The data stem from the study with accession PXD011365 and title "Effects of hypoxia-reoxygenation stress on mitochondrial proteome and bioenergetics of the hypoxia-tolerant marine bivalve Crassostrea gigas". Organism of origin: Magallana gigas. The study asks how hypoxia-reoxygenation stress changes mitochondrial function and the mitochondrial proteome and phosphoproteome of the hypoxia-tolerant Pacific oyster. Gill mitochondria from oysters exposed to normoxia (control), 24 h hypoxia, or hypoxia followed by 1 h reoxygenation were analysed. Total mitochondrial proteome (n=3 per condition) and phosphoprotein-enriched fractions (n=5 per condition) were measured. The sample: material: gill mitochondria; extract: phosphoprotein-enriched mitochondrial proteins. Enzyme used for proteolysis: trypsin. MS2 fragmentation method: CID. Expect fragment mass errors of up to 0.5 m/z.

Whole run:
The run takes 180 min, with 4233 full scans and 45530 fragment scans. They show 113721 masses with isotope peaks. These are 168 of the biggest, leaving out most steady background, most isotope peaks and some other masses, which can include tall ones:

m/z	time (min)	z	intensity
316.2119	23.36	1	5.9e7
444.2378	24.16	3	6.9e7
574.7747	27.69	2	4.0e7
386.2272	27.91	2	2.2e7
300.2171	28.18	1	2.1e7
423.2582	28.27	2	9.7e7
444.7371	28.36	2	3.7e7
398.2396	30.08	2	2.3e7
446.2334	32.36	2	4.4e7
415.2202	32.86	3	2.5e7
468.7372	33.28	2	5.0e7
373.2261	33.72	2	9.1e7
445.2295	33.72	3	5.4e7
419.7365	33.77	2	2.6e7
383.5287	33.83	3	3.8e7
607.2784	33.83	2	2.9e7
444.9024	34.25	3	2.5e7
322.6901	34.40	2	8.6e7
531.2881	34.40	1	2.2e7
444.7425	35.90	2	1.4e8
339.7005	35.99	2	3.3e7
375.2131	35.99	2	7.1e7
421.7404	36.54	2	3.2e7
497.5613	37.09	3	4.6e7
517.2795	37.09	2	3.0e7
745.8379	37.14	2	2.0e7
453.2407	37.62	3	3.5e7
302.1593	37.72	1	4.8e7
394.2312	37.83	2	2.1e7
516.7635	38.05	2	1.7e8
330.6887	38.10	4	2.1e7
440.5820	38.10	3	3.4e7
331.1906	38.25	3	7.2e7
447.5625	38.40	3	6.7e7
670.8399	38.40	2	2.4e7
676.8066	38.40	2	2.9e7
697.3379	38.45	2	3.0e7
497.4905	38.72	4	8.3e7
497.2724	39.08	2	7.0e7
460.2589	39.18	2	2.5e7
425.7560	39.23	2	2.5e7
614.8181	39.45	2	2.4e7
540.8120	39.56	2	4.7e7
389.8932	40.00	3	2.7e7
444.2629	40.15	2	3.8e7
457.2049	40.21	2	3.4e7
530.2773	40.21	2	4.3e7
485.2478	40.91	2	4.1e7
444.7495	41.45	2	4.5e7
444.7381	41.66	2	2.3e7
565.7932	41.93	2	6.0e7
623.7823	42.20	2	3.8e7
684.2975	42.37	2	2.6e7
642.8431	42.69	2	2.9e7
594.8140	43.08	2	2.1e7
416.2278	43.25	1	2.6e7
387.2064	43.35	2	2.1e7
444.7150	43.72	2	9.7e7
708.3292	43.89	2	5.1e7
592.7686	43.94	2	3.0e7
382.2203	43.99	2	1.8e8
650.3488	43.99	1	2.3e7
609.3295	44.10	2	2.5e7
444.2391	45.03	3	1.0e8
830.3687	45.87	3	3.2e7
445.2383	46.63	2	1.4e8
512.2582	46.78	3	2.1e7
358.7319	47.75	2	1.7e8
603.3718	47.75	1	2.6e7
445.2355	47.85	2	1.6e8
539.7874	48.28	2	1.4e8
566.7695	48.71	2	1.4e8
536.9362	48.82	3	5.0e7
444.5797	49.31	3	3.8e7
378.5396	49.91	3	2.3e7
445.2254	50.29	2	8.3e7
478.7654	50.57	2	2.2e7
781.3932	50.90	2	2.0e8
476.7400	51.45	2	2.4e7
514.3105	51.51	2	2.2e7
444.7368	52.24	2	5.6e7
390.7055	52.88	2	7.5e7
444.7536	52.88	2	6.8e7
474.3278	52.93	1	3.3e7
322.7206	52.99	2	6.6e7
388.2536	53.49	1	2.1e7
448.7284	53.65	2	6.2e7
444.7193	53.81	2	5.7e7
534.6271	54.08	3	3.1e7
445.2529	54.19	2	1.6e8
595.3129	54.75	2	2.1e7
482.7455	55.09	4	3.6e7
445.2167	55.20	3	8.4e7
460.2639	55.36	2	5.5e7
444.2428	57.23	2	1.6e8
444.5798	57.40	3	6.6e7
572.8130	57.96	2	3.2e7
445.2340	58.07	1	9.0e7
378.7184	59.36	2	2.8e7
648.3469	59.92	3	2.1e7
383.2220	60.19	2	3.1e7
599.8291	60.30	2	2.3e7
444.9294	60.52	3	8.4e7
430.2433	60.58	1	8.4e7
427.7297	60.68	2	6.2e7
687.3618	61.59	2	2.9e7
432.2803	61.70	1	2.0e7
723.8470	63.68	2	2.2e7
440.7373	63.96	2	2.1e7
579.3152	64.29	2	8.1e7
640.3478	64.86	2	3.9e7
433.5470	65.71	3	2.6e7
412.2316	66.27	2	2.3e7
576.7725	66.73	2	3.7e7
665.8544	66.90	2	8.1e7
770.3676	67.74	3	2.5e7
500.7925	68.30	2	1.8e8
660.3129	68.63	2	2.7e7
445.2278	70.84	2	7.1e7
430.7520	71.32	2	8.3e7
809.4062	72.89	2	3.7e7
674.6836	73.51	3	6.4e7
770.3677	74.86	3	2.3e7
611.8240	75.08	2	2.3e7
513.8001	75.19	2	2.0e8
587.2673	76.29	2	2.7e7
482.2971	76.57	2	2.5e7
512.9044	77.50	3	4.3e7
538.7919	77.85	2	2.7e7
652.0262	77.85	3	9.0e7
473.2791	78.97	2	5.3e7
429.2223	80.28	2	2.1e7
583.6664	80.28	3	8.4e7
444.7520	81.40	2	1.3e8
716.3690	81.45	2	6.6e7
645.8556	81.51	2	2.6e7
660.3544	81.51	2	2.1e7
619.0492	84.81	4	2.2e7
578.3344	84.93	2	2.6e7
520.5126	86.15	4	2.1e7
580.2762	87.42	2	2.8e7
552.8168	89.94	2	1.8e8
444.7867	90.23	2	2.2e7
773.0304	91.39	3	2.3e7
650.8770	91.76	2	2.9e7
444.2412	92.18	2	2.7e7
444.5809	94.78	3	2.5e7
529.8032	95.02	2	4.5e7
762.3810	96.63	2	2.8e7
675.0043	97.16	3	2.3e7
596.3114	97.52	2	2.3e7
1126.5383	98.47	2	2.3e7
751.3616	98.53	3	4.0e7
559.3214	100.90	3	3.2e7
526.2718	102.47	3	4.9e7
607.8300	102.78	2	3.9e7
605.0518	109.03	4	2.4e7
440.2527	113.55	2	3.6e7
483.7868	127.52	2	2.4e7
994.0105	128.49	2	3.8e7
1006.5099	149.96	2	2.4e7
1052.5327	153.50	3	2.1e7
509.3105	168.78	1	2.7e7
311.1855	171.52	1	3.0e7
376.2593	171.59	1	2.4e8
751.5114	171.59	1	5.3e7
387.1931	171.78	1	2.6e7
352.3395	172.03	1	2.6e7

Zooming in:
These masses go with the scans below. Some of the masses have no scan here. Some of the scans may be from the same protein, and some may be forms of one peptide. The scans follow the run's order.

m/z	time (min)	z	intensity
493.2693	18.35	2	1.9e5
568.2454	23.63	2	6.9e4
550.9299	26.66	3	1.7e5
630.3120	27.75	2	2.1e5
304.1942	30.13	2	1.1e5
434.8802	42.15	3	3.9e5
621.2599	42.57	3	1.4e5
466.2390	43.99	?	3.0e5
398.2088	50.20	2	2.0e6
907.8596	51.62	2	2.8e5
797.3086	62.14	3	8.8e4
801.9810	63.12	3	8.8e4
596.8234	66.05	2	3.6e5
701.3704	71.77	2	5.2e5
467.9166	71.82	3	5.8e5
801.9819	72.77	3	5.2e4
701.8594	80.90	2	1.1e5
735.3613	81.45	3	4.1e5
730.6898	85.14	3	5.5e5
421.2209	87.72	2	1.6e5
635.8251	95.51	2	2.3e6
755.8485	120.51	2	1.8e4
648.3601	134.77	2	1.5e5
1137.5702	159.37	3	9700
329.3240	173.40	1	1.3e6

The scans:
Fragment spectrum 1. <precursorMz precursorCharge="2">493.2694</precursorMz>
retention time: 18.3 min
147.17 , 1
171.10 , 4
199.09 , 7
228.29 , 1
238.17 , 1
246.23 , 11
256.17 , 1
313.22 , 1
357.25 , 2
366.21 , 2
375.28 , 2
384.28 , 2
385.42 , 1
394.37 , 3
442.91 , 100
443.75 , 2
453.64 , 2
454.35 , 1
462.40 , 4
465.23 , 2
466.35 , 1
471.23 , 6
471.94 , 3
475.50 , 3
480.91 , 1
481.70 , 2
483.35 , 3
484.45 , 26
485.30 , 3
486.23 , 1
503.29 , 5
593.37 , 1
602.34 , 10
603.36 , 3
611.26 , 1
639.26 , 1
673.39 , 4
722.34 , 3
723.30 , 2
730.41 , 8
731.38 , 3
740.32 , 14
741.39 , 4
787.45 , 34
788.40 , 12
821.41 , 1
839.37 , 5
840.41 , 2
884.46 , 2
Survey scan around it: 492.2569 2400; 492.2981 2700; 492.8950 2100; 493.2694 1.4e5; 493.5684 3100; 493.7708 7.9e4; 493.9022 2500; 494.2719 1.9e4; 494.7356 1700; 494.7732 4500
Ion assignments: {"246.23": "y2", "375.28": "y3", "503.29": "y4", "602.34": "y5", "673.39": "y6", "730.41": "y7", "787.45": "y8", "394.37": "y8^2", "884.46": "y9", "442.91": "y9^2", "199.09": "b2", "384.28": "b5", "483.35": "b6", "740.32": "b8", "839.37": "b9", "366.21": "b5-H2O", "465.23": "b6-H2O", "722.34": "b8-H2O", "171.10": "a2", "484.45": "prec-H2O^2", "603.36": "y5+i", "731.38": "y7+i", "741.39": "b8+i", "788.40": "y8+i", "840.41": "b9+i"}
Best hit: TPGGAVQEVK
Certainty: 99%
Lower-ranked matches: n/a

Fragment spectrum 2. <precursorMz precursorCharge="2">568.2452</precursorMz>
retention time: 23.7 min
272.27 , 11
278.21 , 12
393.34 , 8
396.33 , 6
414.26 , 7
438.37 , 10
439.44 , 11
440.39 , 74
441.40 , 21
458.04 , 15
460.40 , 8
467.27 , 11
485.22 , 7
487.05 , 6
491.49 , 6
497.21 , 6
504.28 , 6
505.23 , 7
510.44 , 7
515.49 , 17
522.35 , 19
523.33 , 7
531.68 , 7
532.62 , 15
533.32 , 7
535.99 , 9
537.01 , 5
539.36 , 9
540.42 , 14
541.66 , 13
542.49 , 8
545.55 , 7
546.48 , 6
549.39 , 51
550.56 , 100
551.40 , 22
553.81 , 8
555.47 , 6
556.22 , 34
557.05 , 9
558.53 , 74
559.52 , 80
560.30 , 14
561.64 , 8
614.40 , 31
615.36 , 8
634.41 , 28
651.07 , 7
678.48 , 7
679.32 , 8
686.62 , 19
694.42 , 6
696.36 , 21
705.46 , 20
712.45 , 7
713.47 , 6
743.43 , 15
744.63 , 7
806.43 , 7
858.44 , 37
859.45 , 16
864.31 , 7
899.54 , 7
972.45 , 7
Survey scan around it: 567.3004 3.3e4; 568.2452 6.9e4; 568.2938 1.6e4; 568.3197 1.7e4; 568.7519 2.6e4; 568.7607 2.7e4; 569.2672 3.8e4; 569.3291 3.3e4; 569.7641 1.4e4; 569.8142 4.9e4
Ion assignments: {"272.27": "y2", "440.39": "y4", "614.40": "y5", "743.43": "y6", "858.44": "y7", "972.45": "y8", "278.21": "b2", "393.34": "b3", "522.35": "b4", "696.36": "b5", "864.31": "b7", "504.28": "b4-H2O", "505.23": "b4-NH3", "679.32": "b5-NH3", "559.52": "prec-H2O^2", "441.40": "y4+i", "523.33": "b4+i", "615.36": "y5+i", "859.45": "y7+i"}
Best hit: YNDEC(pam)PAPR
Certainty: 90%
Lower-ranked matches: n/a

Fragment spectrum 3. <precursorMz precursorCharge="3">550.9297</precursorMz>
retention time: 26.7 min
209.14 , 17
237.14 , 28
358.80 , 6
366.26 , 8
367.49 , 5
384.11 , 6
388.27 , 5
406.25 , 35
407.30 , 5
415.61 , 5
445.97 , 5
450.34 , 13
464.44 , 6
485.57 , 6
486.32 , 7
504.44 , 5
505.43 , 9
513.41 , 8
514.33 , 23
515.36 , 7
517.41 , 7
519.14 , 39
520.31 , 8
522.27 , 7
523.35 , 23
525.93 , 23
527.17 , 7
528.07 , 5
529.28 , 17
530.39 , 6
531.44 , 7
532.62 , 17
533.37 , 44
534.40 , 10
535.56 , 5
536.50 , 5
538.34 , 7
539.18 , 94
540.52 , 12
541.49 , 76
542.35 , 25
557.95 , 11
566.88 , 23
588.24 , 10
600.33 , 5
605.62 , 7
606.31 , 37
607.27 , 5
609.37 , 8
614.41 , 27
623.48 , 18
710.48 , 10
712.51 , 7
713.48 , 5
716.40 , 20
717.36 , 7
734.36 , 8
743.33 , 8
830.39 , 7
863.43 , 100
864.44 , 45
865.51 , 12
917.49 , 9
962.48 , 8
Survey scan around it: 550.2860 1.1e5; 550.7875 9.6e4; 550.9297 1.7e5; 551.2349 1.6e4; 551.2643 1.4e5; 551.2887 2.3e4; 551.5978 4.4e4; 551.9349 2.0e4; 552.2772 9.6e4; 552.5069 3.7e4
Ion assignments: {"406.25": "y3", "519.14": "y4", "606.31": "y5", "734.36": "y6", "539.18": "y9^2", "917.49": "b8", "523.35": "b9^2", "566.88": "b10^2", "623.48": "b11^2", "388.27": "y3-H2O", "588.24": "y5-H2O", "450.34": "b8-H2O^2", "514.33": "b9-H2O^2", "557.95": "b10-H2O^2", "614.41": "b11-H2O^2", "407.30": "y3+i", "520.31": "y4+i", "607.27": "y5+i"}
Best hit: AMNEELNDKSLFPE(me)
Certainty: 30%
Lower-ranked matches: n/a

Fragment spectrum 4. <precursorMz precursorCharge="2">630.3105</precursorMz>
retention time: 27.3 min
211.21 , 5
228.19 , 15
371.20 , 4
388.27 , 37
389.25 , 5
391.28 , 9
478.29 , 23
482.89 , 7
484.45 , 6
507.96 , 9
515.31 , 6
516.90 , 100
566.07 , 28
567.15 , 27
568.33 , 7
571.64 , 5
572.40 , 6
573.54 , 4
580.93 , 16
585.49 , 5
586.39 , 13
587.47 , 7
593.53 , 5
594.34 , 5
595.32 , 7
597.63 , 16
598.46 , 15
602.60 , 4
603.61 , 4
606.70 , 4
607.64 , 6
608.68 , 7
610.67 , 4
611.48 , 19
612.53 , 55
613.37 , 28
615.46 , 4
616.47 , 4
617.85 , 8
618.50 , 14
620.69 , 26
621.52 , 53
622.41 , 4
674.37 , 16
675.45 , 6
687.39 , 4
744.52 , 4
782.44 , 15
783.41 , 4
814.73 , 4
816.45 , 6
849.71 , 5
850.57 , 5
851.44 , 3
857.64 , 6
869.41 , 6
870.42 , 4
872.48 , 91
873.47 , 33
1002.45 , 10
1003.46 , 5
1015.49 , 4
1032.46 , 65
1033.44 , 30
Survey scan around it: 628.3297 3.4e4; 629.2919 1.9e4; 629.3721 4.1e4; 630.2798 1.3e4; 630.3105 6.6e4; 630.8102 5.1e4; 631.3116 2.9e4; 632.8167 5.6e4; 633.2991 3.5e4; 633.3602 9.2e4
Ion assignments: {"391.28": "y3", "478.29": "y4", "674.37": "y6", "872.48": "y8", "1032.46": "y9", "516.90": "y9^2", "580.93": "y10^2", "228.19": "b2", "586.39": "b5", "782.44": "b7", "869.41": "b8", "1015.49": "y9-NH3", "507.96": "y9-H2O^2", "211.21": "b2-NH3", "371.20": "b3-NH3", "388.27": "b3 or y7^2", "621.52": "prec-H2O^2", "587.47": "b5+i", "675.45": "y6+i", "783.41": "b7+i", "870.42": "b8+i", "873.47": "y8+i", "1033.44": "y9+i"}
Best hit: VQC(cam)PTPVSPM(ox)K
Certainty: 99%
Lower-ranked matches: n/a

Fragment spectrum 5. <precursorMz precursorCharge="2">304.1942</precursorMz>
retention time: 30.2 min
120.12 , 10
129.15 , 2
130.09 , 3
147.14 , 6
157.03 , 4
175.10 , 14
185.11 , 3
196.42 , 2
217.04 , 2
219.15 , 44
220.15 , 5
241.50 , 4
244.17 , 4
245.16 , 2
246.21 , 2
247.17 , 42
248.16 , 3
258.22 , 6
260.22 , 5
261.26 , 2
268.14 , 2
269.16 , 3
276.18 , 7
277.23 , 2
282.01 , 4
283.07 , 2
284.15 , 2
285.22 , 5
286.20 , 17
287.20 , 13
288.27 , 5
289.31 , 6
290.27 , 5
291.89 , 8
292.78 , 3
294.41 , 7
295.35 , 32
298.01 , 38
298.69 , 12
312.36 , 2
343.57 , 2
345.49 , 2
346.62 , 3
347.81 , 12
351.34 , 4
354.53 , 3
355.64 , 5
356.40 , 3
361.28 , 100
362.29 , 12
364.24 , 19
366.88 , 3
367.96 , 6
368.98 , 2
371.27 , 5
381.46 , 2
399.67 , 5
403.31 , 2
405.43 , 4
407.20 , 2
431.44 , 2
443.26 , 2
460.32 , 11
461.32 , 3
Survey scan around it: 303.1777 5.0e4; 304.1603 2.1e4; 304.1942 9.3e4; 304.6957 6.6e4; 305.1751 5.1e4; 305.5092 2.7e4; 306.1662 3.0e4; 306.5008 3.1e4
Ion assignments: no ion series assigned
Best hit: none found

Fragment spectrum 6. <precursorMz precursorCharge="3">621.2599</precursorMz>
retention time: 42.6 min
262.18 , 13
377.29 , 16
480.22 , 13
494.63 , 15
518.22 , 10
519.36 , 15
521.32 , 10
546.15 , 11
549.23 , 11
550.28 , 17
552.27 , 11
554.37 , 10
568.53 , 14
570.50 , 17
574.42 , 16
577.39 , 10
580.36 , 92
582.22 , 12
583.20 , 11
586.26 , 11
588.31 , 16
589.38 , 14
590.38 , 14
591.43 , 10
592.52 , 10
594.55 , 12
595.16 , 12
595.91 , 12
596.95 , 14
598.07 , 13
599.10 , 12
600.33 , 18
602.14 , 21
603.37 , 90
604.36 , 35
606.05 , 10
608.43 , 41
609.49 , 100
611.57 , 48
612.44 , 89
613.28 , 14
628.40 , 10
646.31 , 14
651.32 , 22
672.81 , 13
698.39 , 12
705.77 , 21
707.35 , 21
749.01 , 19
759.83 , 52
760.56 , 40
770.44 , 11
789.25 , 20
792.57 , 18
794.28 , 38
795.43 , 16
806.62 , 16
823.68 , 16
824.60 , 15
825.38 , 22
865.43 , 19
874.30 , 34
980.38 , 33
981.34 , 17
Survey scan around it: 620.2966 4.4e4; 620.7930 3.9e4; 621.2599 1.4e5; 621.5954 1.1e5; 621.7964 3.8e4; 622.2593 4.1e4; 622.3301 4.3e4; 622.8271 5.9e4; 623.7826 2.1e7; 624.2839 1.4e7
Ion assignments: {"550.28": "y5", "651.32": "y6", "825.38": "y7", "494.63": "y8^2", "552.27": "y9^2", "672.81": "y11^2", "794.28": "y13^2", "518.22": "b4", "646.31": "b5", "519.36": "b8^2", "707.35": "b11^2", "874.30": "b7 or y14^2"}
Best hit: NC(cam)DQQIDYC(pam)TTTSNK
Certainty: 40%
Lower-ranked matches: n/a

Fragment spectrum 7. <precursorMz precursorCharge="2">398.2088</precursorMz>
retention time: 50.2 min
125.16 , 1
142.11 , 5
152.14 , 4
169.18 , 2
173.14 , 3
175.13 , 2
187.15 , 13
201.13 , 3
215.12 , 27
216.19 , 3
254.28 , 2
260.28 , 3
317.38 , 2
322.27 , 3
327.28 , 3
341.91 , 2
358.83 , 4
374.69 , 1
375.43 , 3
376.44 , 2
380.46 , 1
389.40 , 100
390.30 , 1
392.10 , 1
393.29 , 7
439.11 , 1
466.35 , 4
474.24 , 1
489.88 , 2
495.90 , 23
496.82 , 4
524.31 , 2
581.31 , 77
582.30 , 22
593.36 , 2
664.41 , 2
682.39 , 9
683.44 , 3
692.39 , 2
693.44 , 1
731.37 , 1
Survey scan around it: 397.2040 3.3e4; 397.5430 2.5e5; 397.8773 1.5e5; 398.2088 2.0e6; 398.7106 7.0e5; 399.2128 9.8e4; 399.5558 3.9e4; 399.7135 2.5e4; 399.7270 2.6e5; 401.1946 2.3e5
Ion assignments: no ion series assigned
Best hit: unidentified

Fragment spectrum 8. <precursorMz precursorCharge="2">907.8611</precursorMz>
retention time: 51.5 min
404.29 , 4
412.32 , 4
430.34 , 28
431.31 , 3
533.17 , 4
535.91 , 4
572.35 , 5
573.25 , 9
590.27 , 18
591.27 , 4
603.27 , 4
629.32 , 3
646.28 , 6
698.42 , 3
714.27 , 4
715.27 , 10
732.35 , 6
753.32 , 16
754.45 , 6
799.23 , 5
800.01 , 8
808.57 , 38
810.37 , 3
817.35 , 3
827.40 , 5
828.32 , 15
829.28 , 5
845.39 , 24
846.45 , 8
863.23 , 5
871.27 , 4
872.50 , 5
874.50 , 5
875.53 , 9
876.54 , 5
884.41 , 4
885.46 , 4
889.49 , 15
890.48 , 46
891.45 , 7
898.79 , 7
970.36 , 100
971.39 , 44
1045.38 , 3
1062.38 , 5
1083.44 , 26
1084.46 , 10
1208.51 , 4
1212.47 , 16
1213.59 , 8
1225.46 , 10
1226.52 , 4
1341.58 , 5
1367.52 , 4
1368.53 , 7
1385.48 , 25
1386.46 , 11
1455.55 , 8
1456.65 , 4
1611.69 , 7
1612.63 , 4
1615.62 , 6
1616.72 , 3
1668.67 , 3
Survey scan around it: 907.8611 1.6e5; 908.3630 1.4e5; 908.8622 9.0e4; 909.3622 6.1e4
Ion assignments: {"430.34": "y4", "590.27": "y5", "753.32": "y6", "970.36": "y8", "1083.44": "y9", "1212.47": "y10", "1341.58": "y11", "1455.55": "y12", "1615.62": "y13", "808.57": "y13^2", "872.50": "y14^2", "603.27": "b5", "732.35": "b6", "845.39": "b7", "1062.38": "b9", "1225.46": "b10", "1385.48": "b11", "1611.69": "b13", "1668.67": "b14", "573.25": "y5-NH3", "714.27": "b6-H2O", "715.27": "b6-NH3", "827.40": "b7-H2O", "828.32": "b7-NH3", "884.41": "b8-H2O", "885.46": "b8-NH3", "1045.38": "b9-NH3", "1208.51": "b10-NH3", "1367.52": "b11-H2O", "1368.53": "b11-NH3", "817.35": "a7", "431.31": "y4+i", "591.27": "y5+i", "754.45": "y6+i", "829.28": "b7-NH3+i", "846.45": "b7+i", "971.39": "y8+i", "1084.46": "y9+i", "1213.59": "y10+i", "1226.52": "b10+i", "1386.46": "b11+i", "1456.65": "y12+i", "1612.63": "b13+i", "1616.72": "y13+i"}
Best hit: AQC(cam)NEEIGC(cam)YC(cam)PEGK
Certainty: 99%
Lower-ranked matches: n/a

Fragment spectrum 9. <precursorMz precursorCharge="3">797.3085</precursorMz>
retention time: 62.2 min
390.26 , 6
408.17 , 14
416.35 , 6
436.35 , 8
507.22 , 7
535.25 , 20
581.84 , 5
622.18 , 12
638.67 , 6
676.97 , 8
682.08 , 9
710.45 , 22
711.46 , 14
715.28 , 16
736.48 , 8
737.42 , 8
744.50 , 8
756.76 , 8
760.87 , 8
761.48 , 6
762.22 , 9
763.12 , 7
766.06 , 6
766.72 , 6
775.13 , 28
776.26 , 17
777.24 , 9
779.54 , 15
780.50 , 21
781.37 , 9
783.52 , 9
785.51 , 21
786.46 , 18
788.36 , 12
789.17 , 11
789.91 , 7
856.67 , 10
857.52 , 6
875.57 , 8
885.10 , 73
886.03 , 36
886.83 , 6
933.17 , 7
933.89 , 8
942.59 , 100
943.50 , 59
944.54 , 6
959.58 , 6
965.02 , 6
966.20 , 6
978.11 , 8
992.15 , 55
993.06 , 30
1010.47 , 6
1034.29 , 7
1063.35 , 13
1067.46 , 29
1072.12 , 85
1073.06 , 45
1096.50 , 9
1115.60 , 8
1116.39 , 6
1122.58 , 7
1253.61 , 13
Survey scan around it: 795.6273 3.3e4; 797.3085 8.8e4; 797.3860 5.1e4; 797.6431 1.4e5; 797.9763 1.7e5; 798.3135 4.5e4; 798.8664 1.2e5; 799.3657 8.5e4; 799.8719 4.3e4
Ion assignments: {"436.35": "y3", "737.42": "y6", "581.84": "y9^2", "682.08": "y11^2", "710.45": "y12^2", "775.13": "y13^2", "856.67": "y14^2", "885.10": "y15^2", "942.59": "y16^2", "992.15": "y17^2", "1072.12": "y18^2", "715.28": "y18^3", "408.17": "b3", "507.22": "b4", "622.18": "b5", "978.11": "b17^2", "1122.58": "b19^2", "1010.47": "b9-H2O"}
Best hit: C(cam)SC(cam)VDGYEGSLC(cam)QHSVDEC(cam)K
Certainty: 99%
Lower-ranked matches: n/a

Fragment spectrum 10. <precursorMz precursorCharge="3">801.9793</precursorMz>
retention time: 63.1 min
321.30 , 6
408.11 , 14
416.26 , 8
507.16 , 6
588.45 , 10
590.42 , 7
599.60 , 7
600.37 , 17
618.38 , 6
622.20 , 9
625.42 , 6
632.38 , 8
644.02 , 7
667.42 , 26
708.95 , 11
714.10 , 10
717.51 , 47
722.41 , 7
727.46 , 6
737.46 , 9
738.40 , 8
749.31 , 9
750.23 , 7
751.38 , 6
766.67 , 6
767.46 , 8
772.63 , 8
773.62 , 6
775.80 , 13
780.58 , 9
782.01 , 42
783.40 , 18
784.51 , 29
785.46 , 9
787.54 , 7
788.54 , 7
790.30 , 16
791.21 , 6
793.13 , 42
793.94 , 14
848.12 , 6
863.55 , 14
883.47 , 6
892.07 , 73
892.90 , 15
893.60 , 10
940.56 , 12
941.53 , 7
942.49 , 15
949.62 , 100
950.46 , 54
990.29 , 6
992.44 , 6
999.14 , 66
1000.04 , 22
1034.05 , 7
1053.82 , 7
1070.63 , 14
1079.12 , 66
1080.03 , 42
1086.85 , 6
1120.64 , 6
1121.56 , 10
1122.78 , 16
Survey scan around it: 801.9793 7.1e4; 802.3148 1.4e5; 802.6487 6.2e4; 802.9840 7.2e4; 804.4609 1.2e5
Ion assignments: {"717.51": "y12^2", "782.01": "y13^2", "863.55": "y14^2", "892.07": "y15^2", "949.62": "y16^2", "999.14": "y17^2", "1079.12": "y18^2", "1122.78": "y19^2", "408.11": "b3", "507.16": "b4", "622.20": "b5", "940.56": "y16-H2O^2"}
Best hit: C(cam)SC(cam)VDGYEGSLC(cam)QHSVD(me)EC(cam)K
Certainty: 40%
Lower-ranked matches: C(cam)SC(cam)VDGYEGSLC(cam)QHSVDE(me)C(cam)K (35%)
Same sequence; the site is what is uncertain.

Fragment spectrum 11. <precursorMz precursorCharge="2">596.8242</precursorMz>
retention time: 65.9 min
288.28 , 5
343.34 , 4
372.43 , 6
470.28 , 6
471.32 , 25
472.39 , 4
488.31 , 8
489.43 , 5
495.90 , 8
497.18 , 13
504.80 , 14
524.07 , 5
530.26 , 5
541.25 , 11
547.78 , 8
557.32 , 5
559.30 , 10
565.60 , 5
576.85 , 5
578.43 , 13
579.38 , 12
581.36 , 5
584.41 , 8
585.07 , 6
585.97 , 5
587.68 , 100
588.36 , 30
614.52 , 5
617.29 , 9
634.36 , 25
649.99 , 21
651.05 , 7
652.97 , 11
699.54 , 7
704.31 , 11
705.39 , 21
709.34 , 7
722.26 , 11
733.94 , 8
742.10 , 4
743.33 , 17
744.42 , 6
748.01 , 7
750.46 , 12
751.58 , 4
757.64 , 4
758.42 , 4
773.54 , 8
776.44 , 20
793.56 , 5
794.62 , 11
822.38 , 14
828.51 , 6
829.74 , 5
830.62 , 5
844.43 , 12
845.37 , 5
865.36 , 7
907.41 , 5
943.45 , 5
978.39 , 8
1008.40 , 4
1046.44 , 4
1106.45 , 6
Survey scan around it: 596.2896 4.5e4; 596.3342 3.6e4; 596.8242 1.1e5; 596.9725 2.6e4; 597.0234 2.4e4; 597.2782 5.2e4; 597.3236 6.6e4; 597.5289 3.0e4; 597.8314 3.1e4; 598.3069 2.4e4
Ion assignments: {"471.32": "y4", "634.36": "y5", "705.39": "y6", "776.44": "y7", "907.41": "y8", "504.80": "y9^2", "488.31": "b5", "559.30": "b6", "722.26": "b7", "1046.44": "b10", "617.29": "y5-NH3", "758.42": "y7-H2O", "495.90": "y9-H2O^2", "470.28": "b5-H2O", "541.25": "b6-H2O", "704.31": "b7-H2O", "587.68": "prec-H2O^2", "472.39": "y4+i"}
Best hit: LATMAAYPNLK
Certainty: 99%
Lower-ranked matches: n/a

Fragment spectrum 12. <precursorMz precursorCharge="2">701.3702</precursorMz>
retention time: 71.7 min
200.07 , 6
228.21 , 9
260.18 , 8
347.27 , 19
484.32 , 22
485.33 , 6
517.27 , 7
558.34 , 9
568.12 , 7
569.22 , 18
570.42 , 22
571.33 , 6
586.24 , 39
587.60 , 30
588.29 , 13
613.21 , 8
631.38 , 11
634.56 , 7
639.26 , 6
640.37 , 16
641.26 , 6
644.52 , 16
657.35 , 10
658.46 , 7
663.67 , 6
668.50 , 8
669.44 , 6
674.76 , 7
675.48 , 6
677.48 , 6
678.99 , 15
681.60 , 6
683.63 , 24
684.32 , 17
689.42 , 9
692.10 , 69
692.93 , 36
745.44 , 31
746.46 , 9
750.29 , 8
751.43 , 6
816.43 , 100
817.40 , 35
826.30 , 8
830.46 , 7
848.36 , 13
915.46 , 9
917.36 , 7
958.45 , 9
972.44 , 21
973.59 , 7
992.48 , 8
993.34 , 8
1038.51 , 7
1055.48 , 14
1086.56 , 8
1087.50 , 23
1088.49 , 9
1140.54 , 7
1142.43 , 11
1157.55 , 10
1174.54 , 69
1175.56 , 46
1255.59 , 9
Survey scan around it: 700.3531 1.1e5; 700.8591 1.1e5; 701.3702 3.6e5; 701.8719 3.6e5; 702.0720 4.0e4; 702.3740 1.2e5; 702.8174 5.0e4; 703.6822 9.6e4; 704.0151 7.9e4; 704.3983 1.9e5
Ion assignments: {"260.18": "y2", "347.27": "y3", "517.27": "y5", "631.38": "y6", "745.44": "y7", "816.43": "y8", "915.46": "y9", "972.44": "y10", "1087.50": "y11", "1174.54": "y12", "588.29": "y12^2", "644.52": "y13^2", "228.21": "b2", "586.24": "b6", "657.35": "b7", "1055.48": "b11", "1142.43": "b12", "1255.59": "b13", "1157.55": "y12-NH3", "568.12": "b6-H2O", "569.22": "b6-NH3", "639.26": "b7-H2O", "1038.51": "b11-NH3", "200.07": "a2", "558.34": "a6", "692.10": "prec-H2O^2", "746.46": "y7+i", "817.40": "y8+i", "973.59": "y10+i", "1088.49": "y11+i", "1175.56": "y12+i"}
Best hit: NISDGVANNGLSLK
Certainty: 99%
Lower-ranked matches: n/a

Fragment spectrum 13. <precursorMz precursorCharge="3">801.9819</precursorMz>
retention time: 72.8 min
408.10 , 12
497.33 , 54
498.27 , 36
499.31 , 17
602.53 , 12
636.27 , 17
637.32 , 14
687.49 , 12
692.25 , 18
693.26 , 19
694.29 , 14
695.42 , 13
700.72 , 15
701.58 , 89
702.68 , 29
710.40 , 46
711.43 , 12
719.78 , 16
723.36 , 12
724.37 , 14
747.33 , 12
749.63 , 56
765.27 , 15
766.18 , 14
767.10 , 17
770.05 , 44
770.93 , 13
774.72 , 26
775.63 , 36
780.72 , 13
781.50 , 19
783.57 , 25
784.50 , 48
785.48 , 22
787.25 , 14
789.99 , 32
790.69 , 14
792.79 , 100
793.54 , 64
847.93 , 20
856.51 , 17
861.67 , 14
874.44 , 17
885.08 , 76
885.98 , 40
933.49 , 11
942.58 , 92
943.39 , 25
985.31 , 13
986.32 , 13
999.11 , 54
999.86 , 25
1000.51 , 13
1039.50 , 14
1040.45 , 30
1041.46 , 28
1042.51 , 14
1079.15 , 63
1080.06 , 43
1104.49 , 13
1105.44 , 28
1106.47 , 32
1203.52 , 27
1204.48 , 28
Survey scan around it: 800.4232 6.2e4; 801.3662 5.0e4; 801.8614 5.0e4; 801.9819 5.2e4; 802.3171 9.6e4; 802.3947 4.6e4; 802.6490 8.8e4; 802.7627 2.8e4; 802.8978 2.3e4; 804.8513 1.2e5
Ion assignments: {"874.44": "y7", "710.40": "y12^2", "774.72": "y13^2", "885.08": "y15^2", "942.58": "y16^2", "1079.15": "y18^2", "719.78": "y18^3", "636.27": "b5", "693.26": "b6", "701.58": "b12^2 or y12-H2O^2"}
Best hit: C(cam)SC(pam)VDGYEGSLC(cam)QHSVDEC(cam)K
Certainty: 40%
Lower-ranked matches: n/a

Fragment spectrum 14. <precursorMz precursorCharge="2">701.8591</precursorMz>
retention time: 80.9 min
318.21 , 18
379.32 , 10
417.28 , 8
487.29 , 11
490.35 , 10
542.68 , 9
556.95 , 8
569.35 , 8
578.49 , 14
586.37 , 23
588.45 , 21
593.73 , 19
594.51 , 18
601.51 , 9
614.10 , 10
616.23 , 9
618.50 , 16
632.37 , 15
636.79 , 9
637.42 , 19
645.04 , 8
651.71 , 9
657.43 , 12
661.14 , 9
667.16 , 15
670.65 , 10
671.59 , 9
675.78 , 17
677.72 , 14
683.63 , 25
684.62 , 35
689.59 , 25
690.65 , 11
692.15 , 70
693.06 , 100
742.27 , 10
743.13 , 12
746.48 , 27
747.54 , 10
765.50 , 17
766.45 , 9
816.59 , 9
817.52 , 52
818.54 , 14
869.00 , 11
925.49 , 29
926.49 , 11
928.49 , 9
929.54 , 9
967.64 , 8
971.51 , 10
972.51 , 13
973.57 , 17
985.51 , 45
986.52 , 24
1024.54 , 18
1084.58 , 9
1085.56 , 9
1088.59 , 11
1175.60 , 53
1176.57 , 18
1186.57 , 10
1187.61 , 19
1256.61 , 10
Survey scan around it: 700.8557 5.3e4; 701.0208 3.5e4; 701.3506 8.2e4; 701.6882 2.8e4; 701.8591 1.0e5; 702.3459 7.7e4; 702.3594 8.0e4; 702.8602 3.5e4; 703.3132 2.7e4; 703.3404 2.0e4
Relative to scan 12, the neutral mass is about 0.98 Da heavier. Recurring here: that scan's b6, b7 and y12^2.
Ion assignments: {"632.37": "y6", "746.48": "y7", "817.52": "y8", "973.57": "y10", "1088.59": "y11", "1175.60": "y12", "588.45": "y12^2", "645.04": "y13^2", "487.29": "b5", "586.37": "b6", "657.43": "b7", "1256.61": "b13", "569.35": "b6-NH3", "925.49": "b10-H2O", "693.06": "prec-H2O^2", "747.54": "y7+i", "818.54": "y8+i", "926.49": "b10-H2O+i", "1176.57": "y12+i"}
Best hit: NISDGVANN(deam)GLSLK
Certainty: 95%
Lower-ranked matches: n/a

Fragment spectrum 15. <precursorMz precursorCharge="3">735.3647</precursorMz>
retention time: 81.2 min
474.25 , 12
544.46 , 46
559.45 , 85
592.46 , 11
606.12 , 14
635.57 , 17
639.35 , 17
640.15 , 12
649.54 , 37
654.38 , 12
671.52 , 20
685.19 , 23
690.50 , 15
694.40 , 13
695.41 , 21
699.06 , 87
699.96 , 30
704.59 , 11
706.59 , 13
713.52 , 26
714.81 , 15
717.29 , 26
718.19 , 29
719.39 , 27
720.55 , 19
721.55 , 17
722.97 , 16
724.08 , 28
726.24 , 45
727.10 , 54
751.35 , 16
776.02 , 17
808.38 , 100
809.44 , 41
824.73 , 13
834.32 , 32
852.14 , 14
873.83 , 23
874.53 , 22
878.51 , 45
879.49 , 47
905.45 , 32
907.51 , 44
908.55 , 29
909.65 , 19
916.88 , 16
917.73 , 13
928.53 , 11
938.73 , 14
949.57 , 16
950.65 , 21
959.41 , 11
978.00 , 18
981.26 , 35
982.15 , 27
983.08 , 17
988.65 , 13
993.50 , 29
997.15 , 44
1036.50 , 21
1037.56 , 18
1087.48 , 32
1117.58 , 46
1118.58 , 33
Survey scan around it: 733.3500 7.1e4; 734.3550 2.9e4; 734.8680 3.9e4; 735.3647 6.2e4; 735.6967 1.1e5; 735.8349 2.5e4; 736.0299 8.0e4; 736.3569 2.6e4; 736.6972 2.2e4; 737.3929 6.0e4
Ion assignments: {"751.35": "y6", "808.38": "y7", "907.51": "y8", "1117.58": "y10", "559.45": "y10^2", "639.35": "y11^2", "776.02": "y13^2", "938.73": "y16^2", "654.38": "b6", "1087.48": "b9", "544.46": "b9^2", "649.54": "b11^2", "699.06": "b12^2", "916.88": "b16^2", "981.26": "b17^2", "873.83": "y15^2 or b15^2", "809.44": "y7+i", "908.55": "y8+i", "1118.58": "y10+i"}
Best hit: AEKD(me)PVC(cam)LC(cam)PIVGEYSQPK
Certainty: 45%
Lower-ranked matches: AE(me)KDPVC(cam)LC(cam)PIVGEYSQPK (30%); AEK(me)DPVC(cam)LC(cam)PIVGEYSQPK (10%)
Same sequence; the site is what is uncertain.

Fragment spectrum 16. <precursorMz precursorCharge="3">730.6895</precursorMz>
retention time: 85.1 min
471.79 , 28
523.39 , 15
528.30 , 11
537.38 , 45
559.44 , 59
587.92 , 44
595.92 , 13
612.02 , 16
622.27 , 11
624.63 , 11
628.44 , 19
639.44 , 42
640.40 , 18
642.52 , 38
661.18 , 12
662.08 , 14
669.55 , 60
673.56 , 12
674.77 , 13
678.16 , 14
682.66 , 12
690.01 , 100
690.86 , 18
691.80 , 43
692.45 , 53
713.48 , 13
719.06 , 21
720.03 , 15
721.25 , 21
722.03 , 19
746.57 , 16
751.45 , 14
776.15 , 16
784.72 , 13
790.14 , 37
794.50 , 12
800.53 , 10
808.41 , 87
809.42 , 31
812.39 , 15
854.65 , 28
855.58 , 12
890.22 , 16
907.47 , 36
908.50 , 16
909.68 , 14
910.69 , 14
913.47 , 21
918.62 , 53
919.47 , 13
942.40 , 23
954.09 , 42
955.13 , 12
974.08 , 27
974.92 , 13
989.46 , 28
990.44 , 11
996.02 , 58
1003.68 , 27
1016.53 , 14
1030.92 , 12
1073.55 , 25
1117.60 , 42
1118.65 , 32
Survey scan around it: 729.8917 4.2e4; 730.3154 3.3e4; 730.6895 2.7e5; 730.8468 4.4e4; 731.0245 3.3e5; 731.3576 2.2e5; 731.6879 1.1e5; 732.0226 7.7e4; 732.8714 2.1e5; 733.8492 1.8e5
Ion assignments: {"622.27": "y5", "751.45": "y6", "808.41": "y7", "907.47": "y8", "1117.60": "y10", "559.44": "y10^2", "639.44": "y11^2", "800.53": "b7", "913.47": "b8", "1073.55": "b9", "537.38": "b9^2", "642.52": "b11^2", "691.80": "b12^2", "974.08": "b17^2", "776.15": "y13^2 or b14-H2O^2", "809.42": "y7+i", "908.50": "y8+i", "1118.65": "y10+i"}
Best hit: AEKDPVC(cam)LC(cam)PIVGEYSQPK
Certainty: 99%
Lower-ranked matches: n/a

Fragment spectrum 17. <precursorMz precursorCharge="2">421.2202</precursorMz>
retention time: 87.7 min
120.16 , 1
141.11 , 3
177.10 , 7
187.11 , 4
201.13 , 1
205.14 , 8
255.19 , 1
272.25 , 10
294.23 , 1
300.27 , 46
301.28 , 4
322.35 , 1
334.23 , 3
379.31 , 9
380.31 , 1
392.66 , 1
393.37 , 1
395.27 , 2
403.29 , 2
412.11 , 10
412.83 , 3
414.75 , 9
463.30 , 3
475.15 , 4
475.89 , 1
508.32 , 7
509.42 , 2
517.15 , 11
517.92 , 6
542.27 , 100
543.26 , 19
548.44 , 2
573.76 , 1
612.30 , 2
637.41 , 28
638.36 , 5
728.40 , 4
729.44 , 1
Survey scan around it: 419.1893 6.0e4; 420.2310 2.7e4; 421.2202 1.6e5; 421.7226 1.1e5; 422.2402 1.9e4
Ion assignments: {"294.23": "y2", "395.27": "y3", "508.32": "y4", "334.23": "b3", "412.11": "prec-H2O^2", "509.42": "y4+i"}
Best hit: MMALTFK
Certainty: 25%
Lower-ranked matches: n/a

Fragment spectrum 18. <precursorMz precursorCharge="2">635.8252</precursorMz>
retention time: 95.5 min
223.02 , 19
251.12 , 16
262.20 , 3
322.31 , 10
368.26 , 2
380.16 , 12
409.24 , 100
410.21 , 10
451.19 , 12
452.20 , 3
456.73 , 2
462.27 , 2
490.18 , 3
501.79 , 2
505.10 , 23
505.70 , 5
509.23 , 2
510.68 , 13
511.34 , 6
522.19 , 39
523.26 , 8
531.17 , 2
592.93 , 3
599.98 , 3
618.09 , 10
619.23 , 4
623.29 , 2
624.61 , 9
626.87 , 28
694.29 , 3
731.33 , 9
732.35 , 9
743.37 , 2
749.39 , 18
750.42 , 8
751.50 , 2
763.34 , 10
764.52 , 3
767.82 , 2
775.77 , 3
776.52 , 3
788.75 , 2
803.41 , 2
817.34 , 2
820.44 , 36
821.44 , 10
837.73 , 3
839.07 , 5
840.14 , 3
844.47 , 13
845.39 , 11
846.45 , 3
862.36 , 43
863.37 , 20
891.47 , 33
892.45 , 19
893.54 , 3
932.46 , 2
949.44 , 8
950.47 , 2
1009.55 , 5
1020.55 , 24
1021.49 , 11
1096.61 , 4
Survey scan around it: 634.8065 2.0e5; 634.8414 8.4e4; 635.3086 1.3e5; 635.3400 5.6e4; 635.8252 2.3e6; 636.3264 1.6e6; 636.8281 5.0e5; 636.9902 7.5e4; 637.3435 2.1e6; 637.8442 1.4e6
Ion assignments: {"322.31": "y2", "409.24": "y3", "522.19": "y4", "763.34": "y6", "820.44": "y7", "891.47": "y8", "1020.55": "y9", "251.12": "b2", "380.16": "b3", "451.19": "b4", "749.39": "b7", "862.36": "b8", "949.44": "b9", "1096.61": "b10", "803.41": "y7-NH3", "490.18": "b5-H2O", "731.33": "b7-H2O", "844.47": "b8-H2O", "932.46": "b9-NH3", "223.02": "a2", "626.87": "prec-H2O^2", "410.21": "y3+i", "452.20": "b4+i", "523.26": "y4+i", "750.42": "b7+i", "764.52": "y6+i", "821.44": "y7+i", "863.37": "b8+i", "892.45": "y8+i", "950.47": "b9+i", "1021.49": "y9+i"}
Best hit: SYEAGQLLSFR
Certainty: 99%
Lower-ranked matches: n/a

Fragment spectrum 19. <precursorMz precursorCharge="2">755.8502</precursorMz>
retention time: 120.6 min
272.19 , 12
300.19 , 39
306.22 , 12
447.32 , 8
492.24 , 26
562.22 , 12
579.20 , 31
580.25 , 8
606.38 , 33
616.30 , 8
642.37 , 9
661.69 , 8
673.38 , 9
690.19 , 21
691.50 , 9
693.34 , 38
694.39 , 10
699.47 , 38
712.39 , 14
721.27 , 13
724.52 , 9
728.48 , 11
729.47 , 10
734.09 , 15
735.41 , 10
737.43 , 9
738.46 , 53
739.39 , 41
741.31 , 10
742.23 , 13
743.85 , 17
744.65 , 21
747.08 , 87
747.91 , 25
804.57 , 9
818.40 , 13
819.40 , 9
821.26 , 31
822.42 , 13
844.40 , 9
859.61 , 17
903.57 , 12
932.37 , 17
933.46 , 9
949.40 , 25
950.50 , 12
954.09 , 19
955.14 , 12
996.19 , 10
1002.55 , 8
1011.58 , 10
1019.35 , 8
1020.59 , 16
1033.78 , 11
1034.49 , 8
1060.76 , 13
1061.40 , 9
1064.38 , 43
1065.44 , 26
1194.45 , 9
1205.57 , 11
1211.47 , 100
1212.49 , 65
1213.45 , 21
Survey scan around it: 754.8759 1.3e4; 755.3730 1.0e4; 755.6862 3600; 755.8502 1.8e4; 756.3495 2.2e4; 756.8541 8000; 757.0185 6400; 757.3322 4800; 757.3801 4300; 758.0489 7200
Ion assignments: {"306.22": "y2", "492.24": "y3", "579.20": "y4", "693.34": "y5", "821.26": "y6", "949.40": "y7", "1064.38": "y8", "1211.47": "y9", "606.38": "y9^2", "699.47": "y10^2", "300.19": "b2", "447.32": "b3", "562.22": "b4", "690.19": "b5", "818.40": "b6", "932.37": "b7", "1019.35": "b8", "1205.57": "b9", "1194.45": "y9-NH3", "272.19": "a2", "747.08": "prec-H2O^2", "580.25": "y4+i", "694.39": "y5+i", "822.42": "y6+i", "933.46": "b7+i", "950.50": "y7+i", "1065.44": "y8+i", "1212.49": "y9+i"}
Best hit: IWFDQQNSWMR
Certainty: 99%
Lower-ranked matches: n/a

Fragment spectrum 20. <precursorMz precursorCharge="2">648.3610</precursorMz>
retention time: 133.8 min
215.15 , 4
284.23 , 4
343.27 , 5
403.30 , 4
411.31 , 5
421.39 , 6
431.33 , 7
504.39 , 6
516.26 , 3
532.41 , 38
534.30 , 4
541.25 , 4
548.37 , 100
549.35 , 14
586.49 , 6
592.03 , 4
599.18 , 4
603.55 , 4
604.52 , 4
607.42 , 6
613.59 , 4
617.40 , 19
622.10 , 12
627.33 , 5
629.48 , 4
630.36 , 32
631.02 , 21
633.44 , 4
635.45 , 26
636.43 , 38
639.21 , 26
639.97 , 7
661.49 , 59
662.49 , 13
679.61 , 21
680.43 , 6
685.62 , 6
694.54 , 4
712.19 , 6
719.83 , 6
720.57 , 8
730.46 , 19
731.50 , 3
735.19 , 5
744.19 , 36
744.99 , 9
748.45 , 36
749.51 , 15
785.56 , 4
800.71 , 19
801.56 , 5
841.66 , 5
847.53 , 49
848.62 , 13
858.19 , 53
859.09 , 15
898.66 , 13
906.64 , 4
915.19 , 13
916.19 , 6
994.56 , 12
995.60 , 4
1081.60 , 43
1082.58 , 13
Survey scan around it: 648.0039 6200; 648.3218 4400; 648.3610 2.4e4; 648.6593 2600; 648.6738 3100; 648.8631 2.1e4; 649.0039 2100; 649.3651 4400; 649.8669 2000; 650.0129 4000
Ion assignments: {"548.37": "y4", "661.49": "y5", "847.53": "y6", "994.56": "y7", "1081.60": "y8", "592.03": "y9^2", "215.15": "b2", "635.45": "b5", "748.45": "b6", "284.23": "b3-H2O", "431.33": "b4-H2O", "617.40": "b5-H2O", "730.46": "b6-H2O", "421.39": "a4", "607.42": "a5", "639.21": "prec-H2O^2", "549.35": "y4+i", "662.49": "y5+i", "731.50": "b6-H2O+i", "749.51": "b6+i", "848.62": "y6+i", "995.60": "y7+i", "1082.58": "y8+i"}
Best hit: ITSFWLPYIR
Certainty: 99%
Lower-ranked matches: n/a

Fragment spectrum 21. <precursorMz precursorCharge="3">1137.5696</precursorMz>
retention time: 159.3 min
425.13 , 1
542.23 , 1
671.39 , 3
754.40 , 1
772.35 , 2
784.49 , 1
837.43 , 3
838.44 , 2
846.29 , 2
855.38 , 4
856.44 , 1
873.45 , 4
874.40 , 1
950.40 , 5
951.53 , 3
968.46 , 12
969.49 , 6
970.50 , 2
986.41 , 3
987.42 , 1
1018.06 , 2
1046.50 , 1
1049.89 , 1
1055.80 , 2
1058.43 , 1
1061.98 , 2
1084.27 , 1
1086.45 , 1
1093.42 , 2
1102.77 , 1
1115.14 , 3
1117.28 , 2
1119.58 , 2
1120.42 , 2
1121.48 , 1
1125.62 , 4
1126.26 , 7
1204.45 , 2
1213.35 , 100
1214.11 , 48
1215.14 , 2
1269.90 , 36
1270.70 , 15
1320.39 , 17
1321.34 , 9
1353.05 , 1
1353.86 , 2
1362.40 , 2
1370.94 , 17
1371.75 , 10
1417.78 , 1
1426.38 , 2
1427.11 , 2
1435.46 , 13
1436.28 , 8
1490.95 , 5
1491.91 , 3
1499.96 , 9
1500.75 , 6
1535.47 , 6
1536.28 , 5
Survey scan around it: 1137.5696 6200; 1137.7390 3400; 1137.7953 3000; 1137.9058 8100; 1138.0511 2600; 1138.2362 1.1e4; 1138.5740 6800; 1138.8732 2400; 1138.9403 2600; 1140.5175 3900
Ion assignments: {"1115.14": "y18^2", "1213.35": "y20^2", "1269.90": "y21^2", "1320.39": "y22^2", "1370.94": "y23^2", "1435.46": "y24^2", "1499.96": "y25^2", "1535.47": "y26^2", "671.39": "b6", "873.45": "b8", "986.41": "b9", "1426.38": "y24-H2O^2", "1490.95": "y25-H2O^2", "855.38": "b8-H2O", "968.46": "b9-H2O", "856.44": "b8-H2O+i", "874.40": "b8+i", "969.49": "b9-H2O+i", "987.42": "b9+i"}
Best hit: DLLAEETTIPVYFALETEELSSIYEEIHR
Certainty: 90%
Lower-ranked matches: n/a

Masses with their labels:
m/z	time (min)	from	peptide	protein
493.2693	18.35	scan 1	TPGGAVQEVK	Sushi, von Willebrand factor type A, EGF and pentraxin domain-containing protein 1 (A0A8W8JQB4)
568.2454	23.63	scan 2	YNDEC(pam)PAPR	Sushi, von Willebrand factor type A, EGF and pentraxin domain-containing protein 1 (A0A8W8JQB4)
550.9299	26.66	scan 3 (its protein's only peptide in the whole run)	AMNEELNDKSLFPE(me) (only a guess)	Heparan-sulfate 6-O-sulfotransferase (A0A8W8J2F0), if the peptide is right (rests on one peptide)
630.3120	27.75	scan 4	VQC(cam)PTPVSPM(ox)K	Sushi, von Willebrand factor type A, EGF and pentraxin domain-containing protein 1 (A0A8W8JQB4)
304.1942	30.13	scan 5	unknown	-
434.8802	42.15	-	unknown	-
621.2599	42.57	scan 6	NC(cam)DQQIDYC(pam)TTTSNK (only a guess)	Sushi, von Willebrand factor type A, EGF and pentraxin domain-containing protein 1 (A0A8W8JQB4), if the peptide is right
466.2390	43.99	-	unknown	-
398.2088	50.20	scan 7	unknown	-
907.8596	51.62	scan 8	AQC(cam)NEEIGC(cam)YC(cam)PEGK	a variant or close relative of Sushi, von Willebrand factor type A, EGF and pentraxin domain-containing protein 1 (A0A8W8JQB4)
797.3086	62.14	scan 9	C(cam)SC(cam)VDGYEGSLC(cam)QHSVDEC(cam)K	Sushi, von Willebrand factor type A, EGF and pentraxin domain-containing protein 1 (A0A8W8JQB4)
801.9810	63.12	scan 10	C(cam)SC(cam)VDGYEGSLC(cam)QHSVD(me)EC(cam)K (only a guess)	Sushi, von Willebrand factor type A, EGF and pentraxin domain-containing protein 1 (A0A8W8JQB4), if the peptide is right
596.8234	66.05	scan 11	LATMAAYPNLK	Mitochondrial Rho GTPase (A0A8W8MIS3)
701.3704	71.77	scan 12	NISDGVANNGLSLK	Mitochondrial Rho GTPase (A0A8W8MIS3)
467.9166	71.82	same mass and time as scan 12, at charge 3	NISDGVANNGLSLK	Mitochondrial Rho GTPase (A0A8W8MIS3)
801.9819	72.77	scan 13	C(cam)SC(pam)VDGYEGSLC(cam)QHSVDEC(cam)K (only a guess)	Sushi, von Willebrand factor type A, EGF and pentraxin domain-containing protein 1 (A0A8W8JQB4), if the peptide is right
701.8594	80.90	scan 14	NISDGVANN(deam)GLSLK	Mitochondrial Rho GTPase (A0A8W8MIS3)
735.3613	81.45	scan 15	AEKD(me)PVC(cam)LC(cam)PIVGEYSQPK (site uncertain)	a variant or close relative of Sushi, von Willebrand factor type A, EGF and pentraxin domain-containing protein 1 (A0A8W8JQB4)
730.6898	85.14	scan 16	AEKDPVC(cam)LC(cam)PIVGEYSQPK	a variant or close relative of Sushi, von Willebrand factor type A, EGF and pentraxin domain-containing protein 1 (A0A8W8JQB4)
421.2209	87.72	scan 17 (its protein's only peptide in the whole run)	MMALTFK (only a guess)	Uncharacterized protein (A0A8W8NPK8), if the peptide is right (rests on one peptide)
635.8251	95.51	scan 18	SYEAGQLLSFR	Sushi, von Willebrand factor type A, EGF and pentraxin domain-containing protein 1 (A0A8W8JQB4)
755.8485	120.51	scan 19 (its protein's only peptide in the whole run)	IWFDQQNSWMR	Phospholipase B-like (K1QKP8) (rests on one peptide)
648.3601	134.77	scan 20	ITSFWLPYIR	Mitochondrial Rho GTPase (A0A8W8MIS3)
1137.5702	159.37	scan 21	DLLAEETTIPVYFALETEELSSIYEEIHR	BOS complex subunit NCLN (K1R1W9)
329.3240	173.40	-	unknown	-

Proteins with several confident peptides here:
- Scans 1, 2, 4, 8, 9, 15, 16 and 18: 7 peptides of Sushi, von Willebrand factor type A, EGF and pentraxin domain-containing protein 1 (A0A8W8JQB4, Magallana gigas) or of its close relatives. Scans 6, 10 and 13 may belong here too.
- Scans 11, 12, 14 and 20: 3 peptides of Mitochondrial Rho GTPase (A0A8W8MIS3, Magallana gigas). These scans cover residues 95-104, 238-251 and 573-583 of its 648 residues.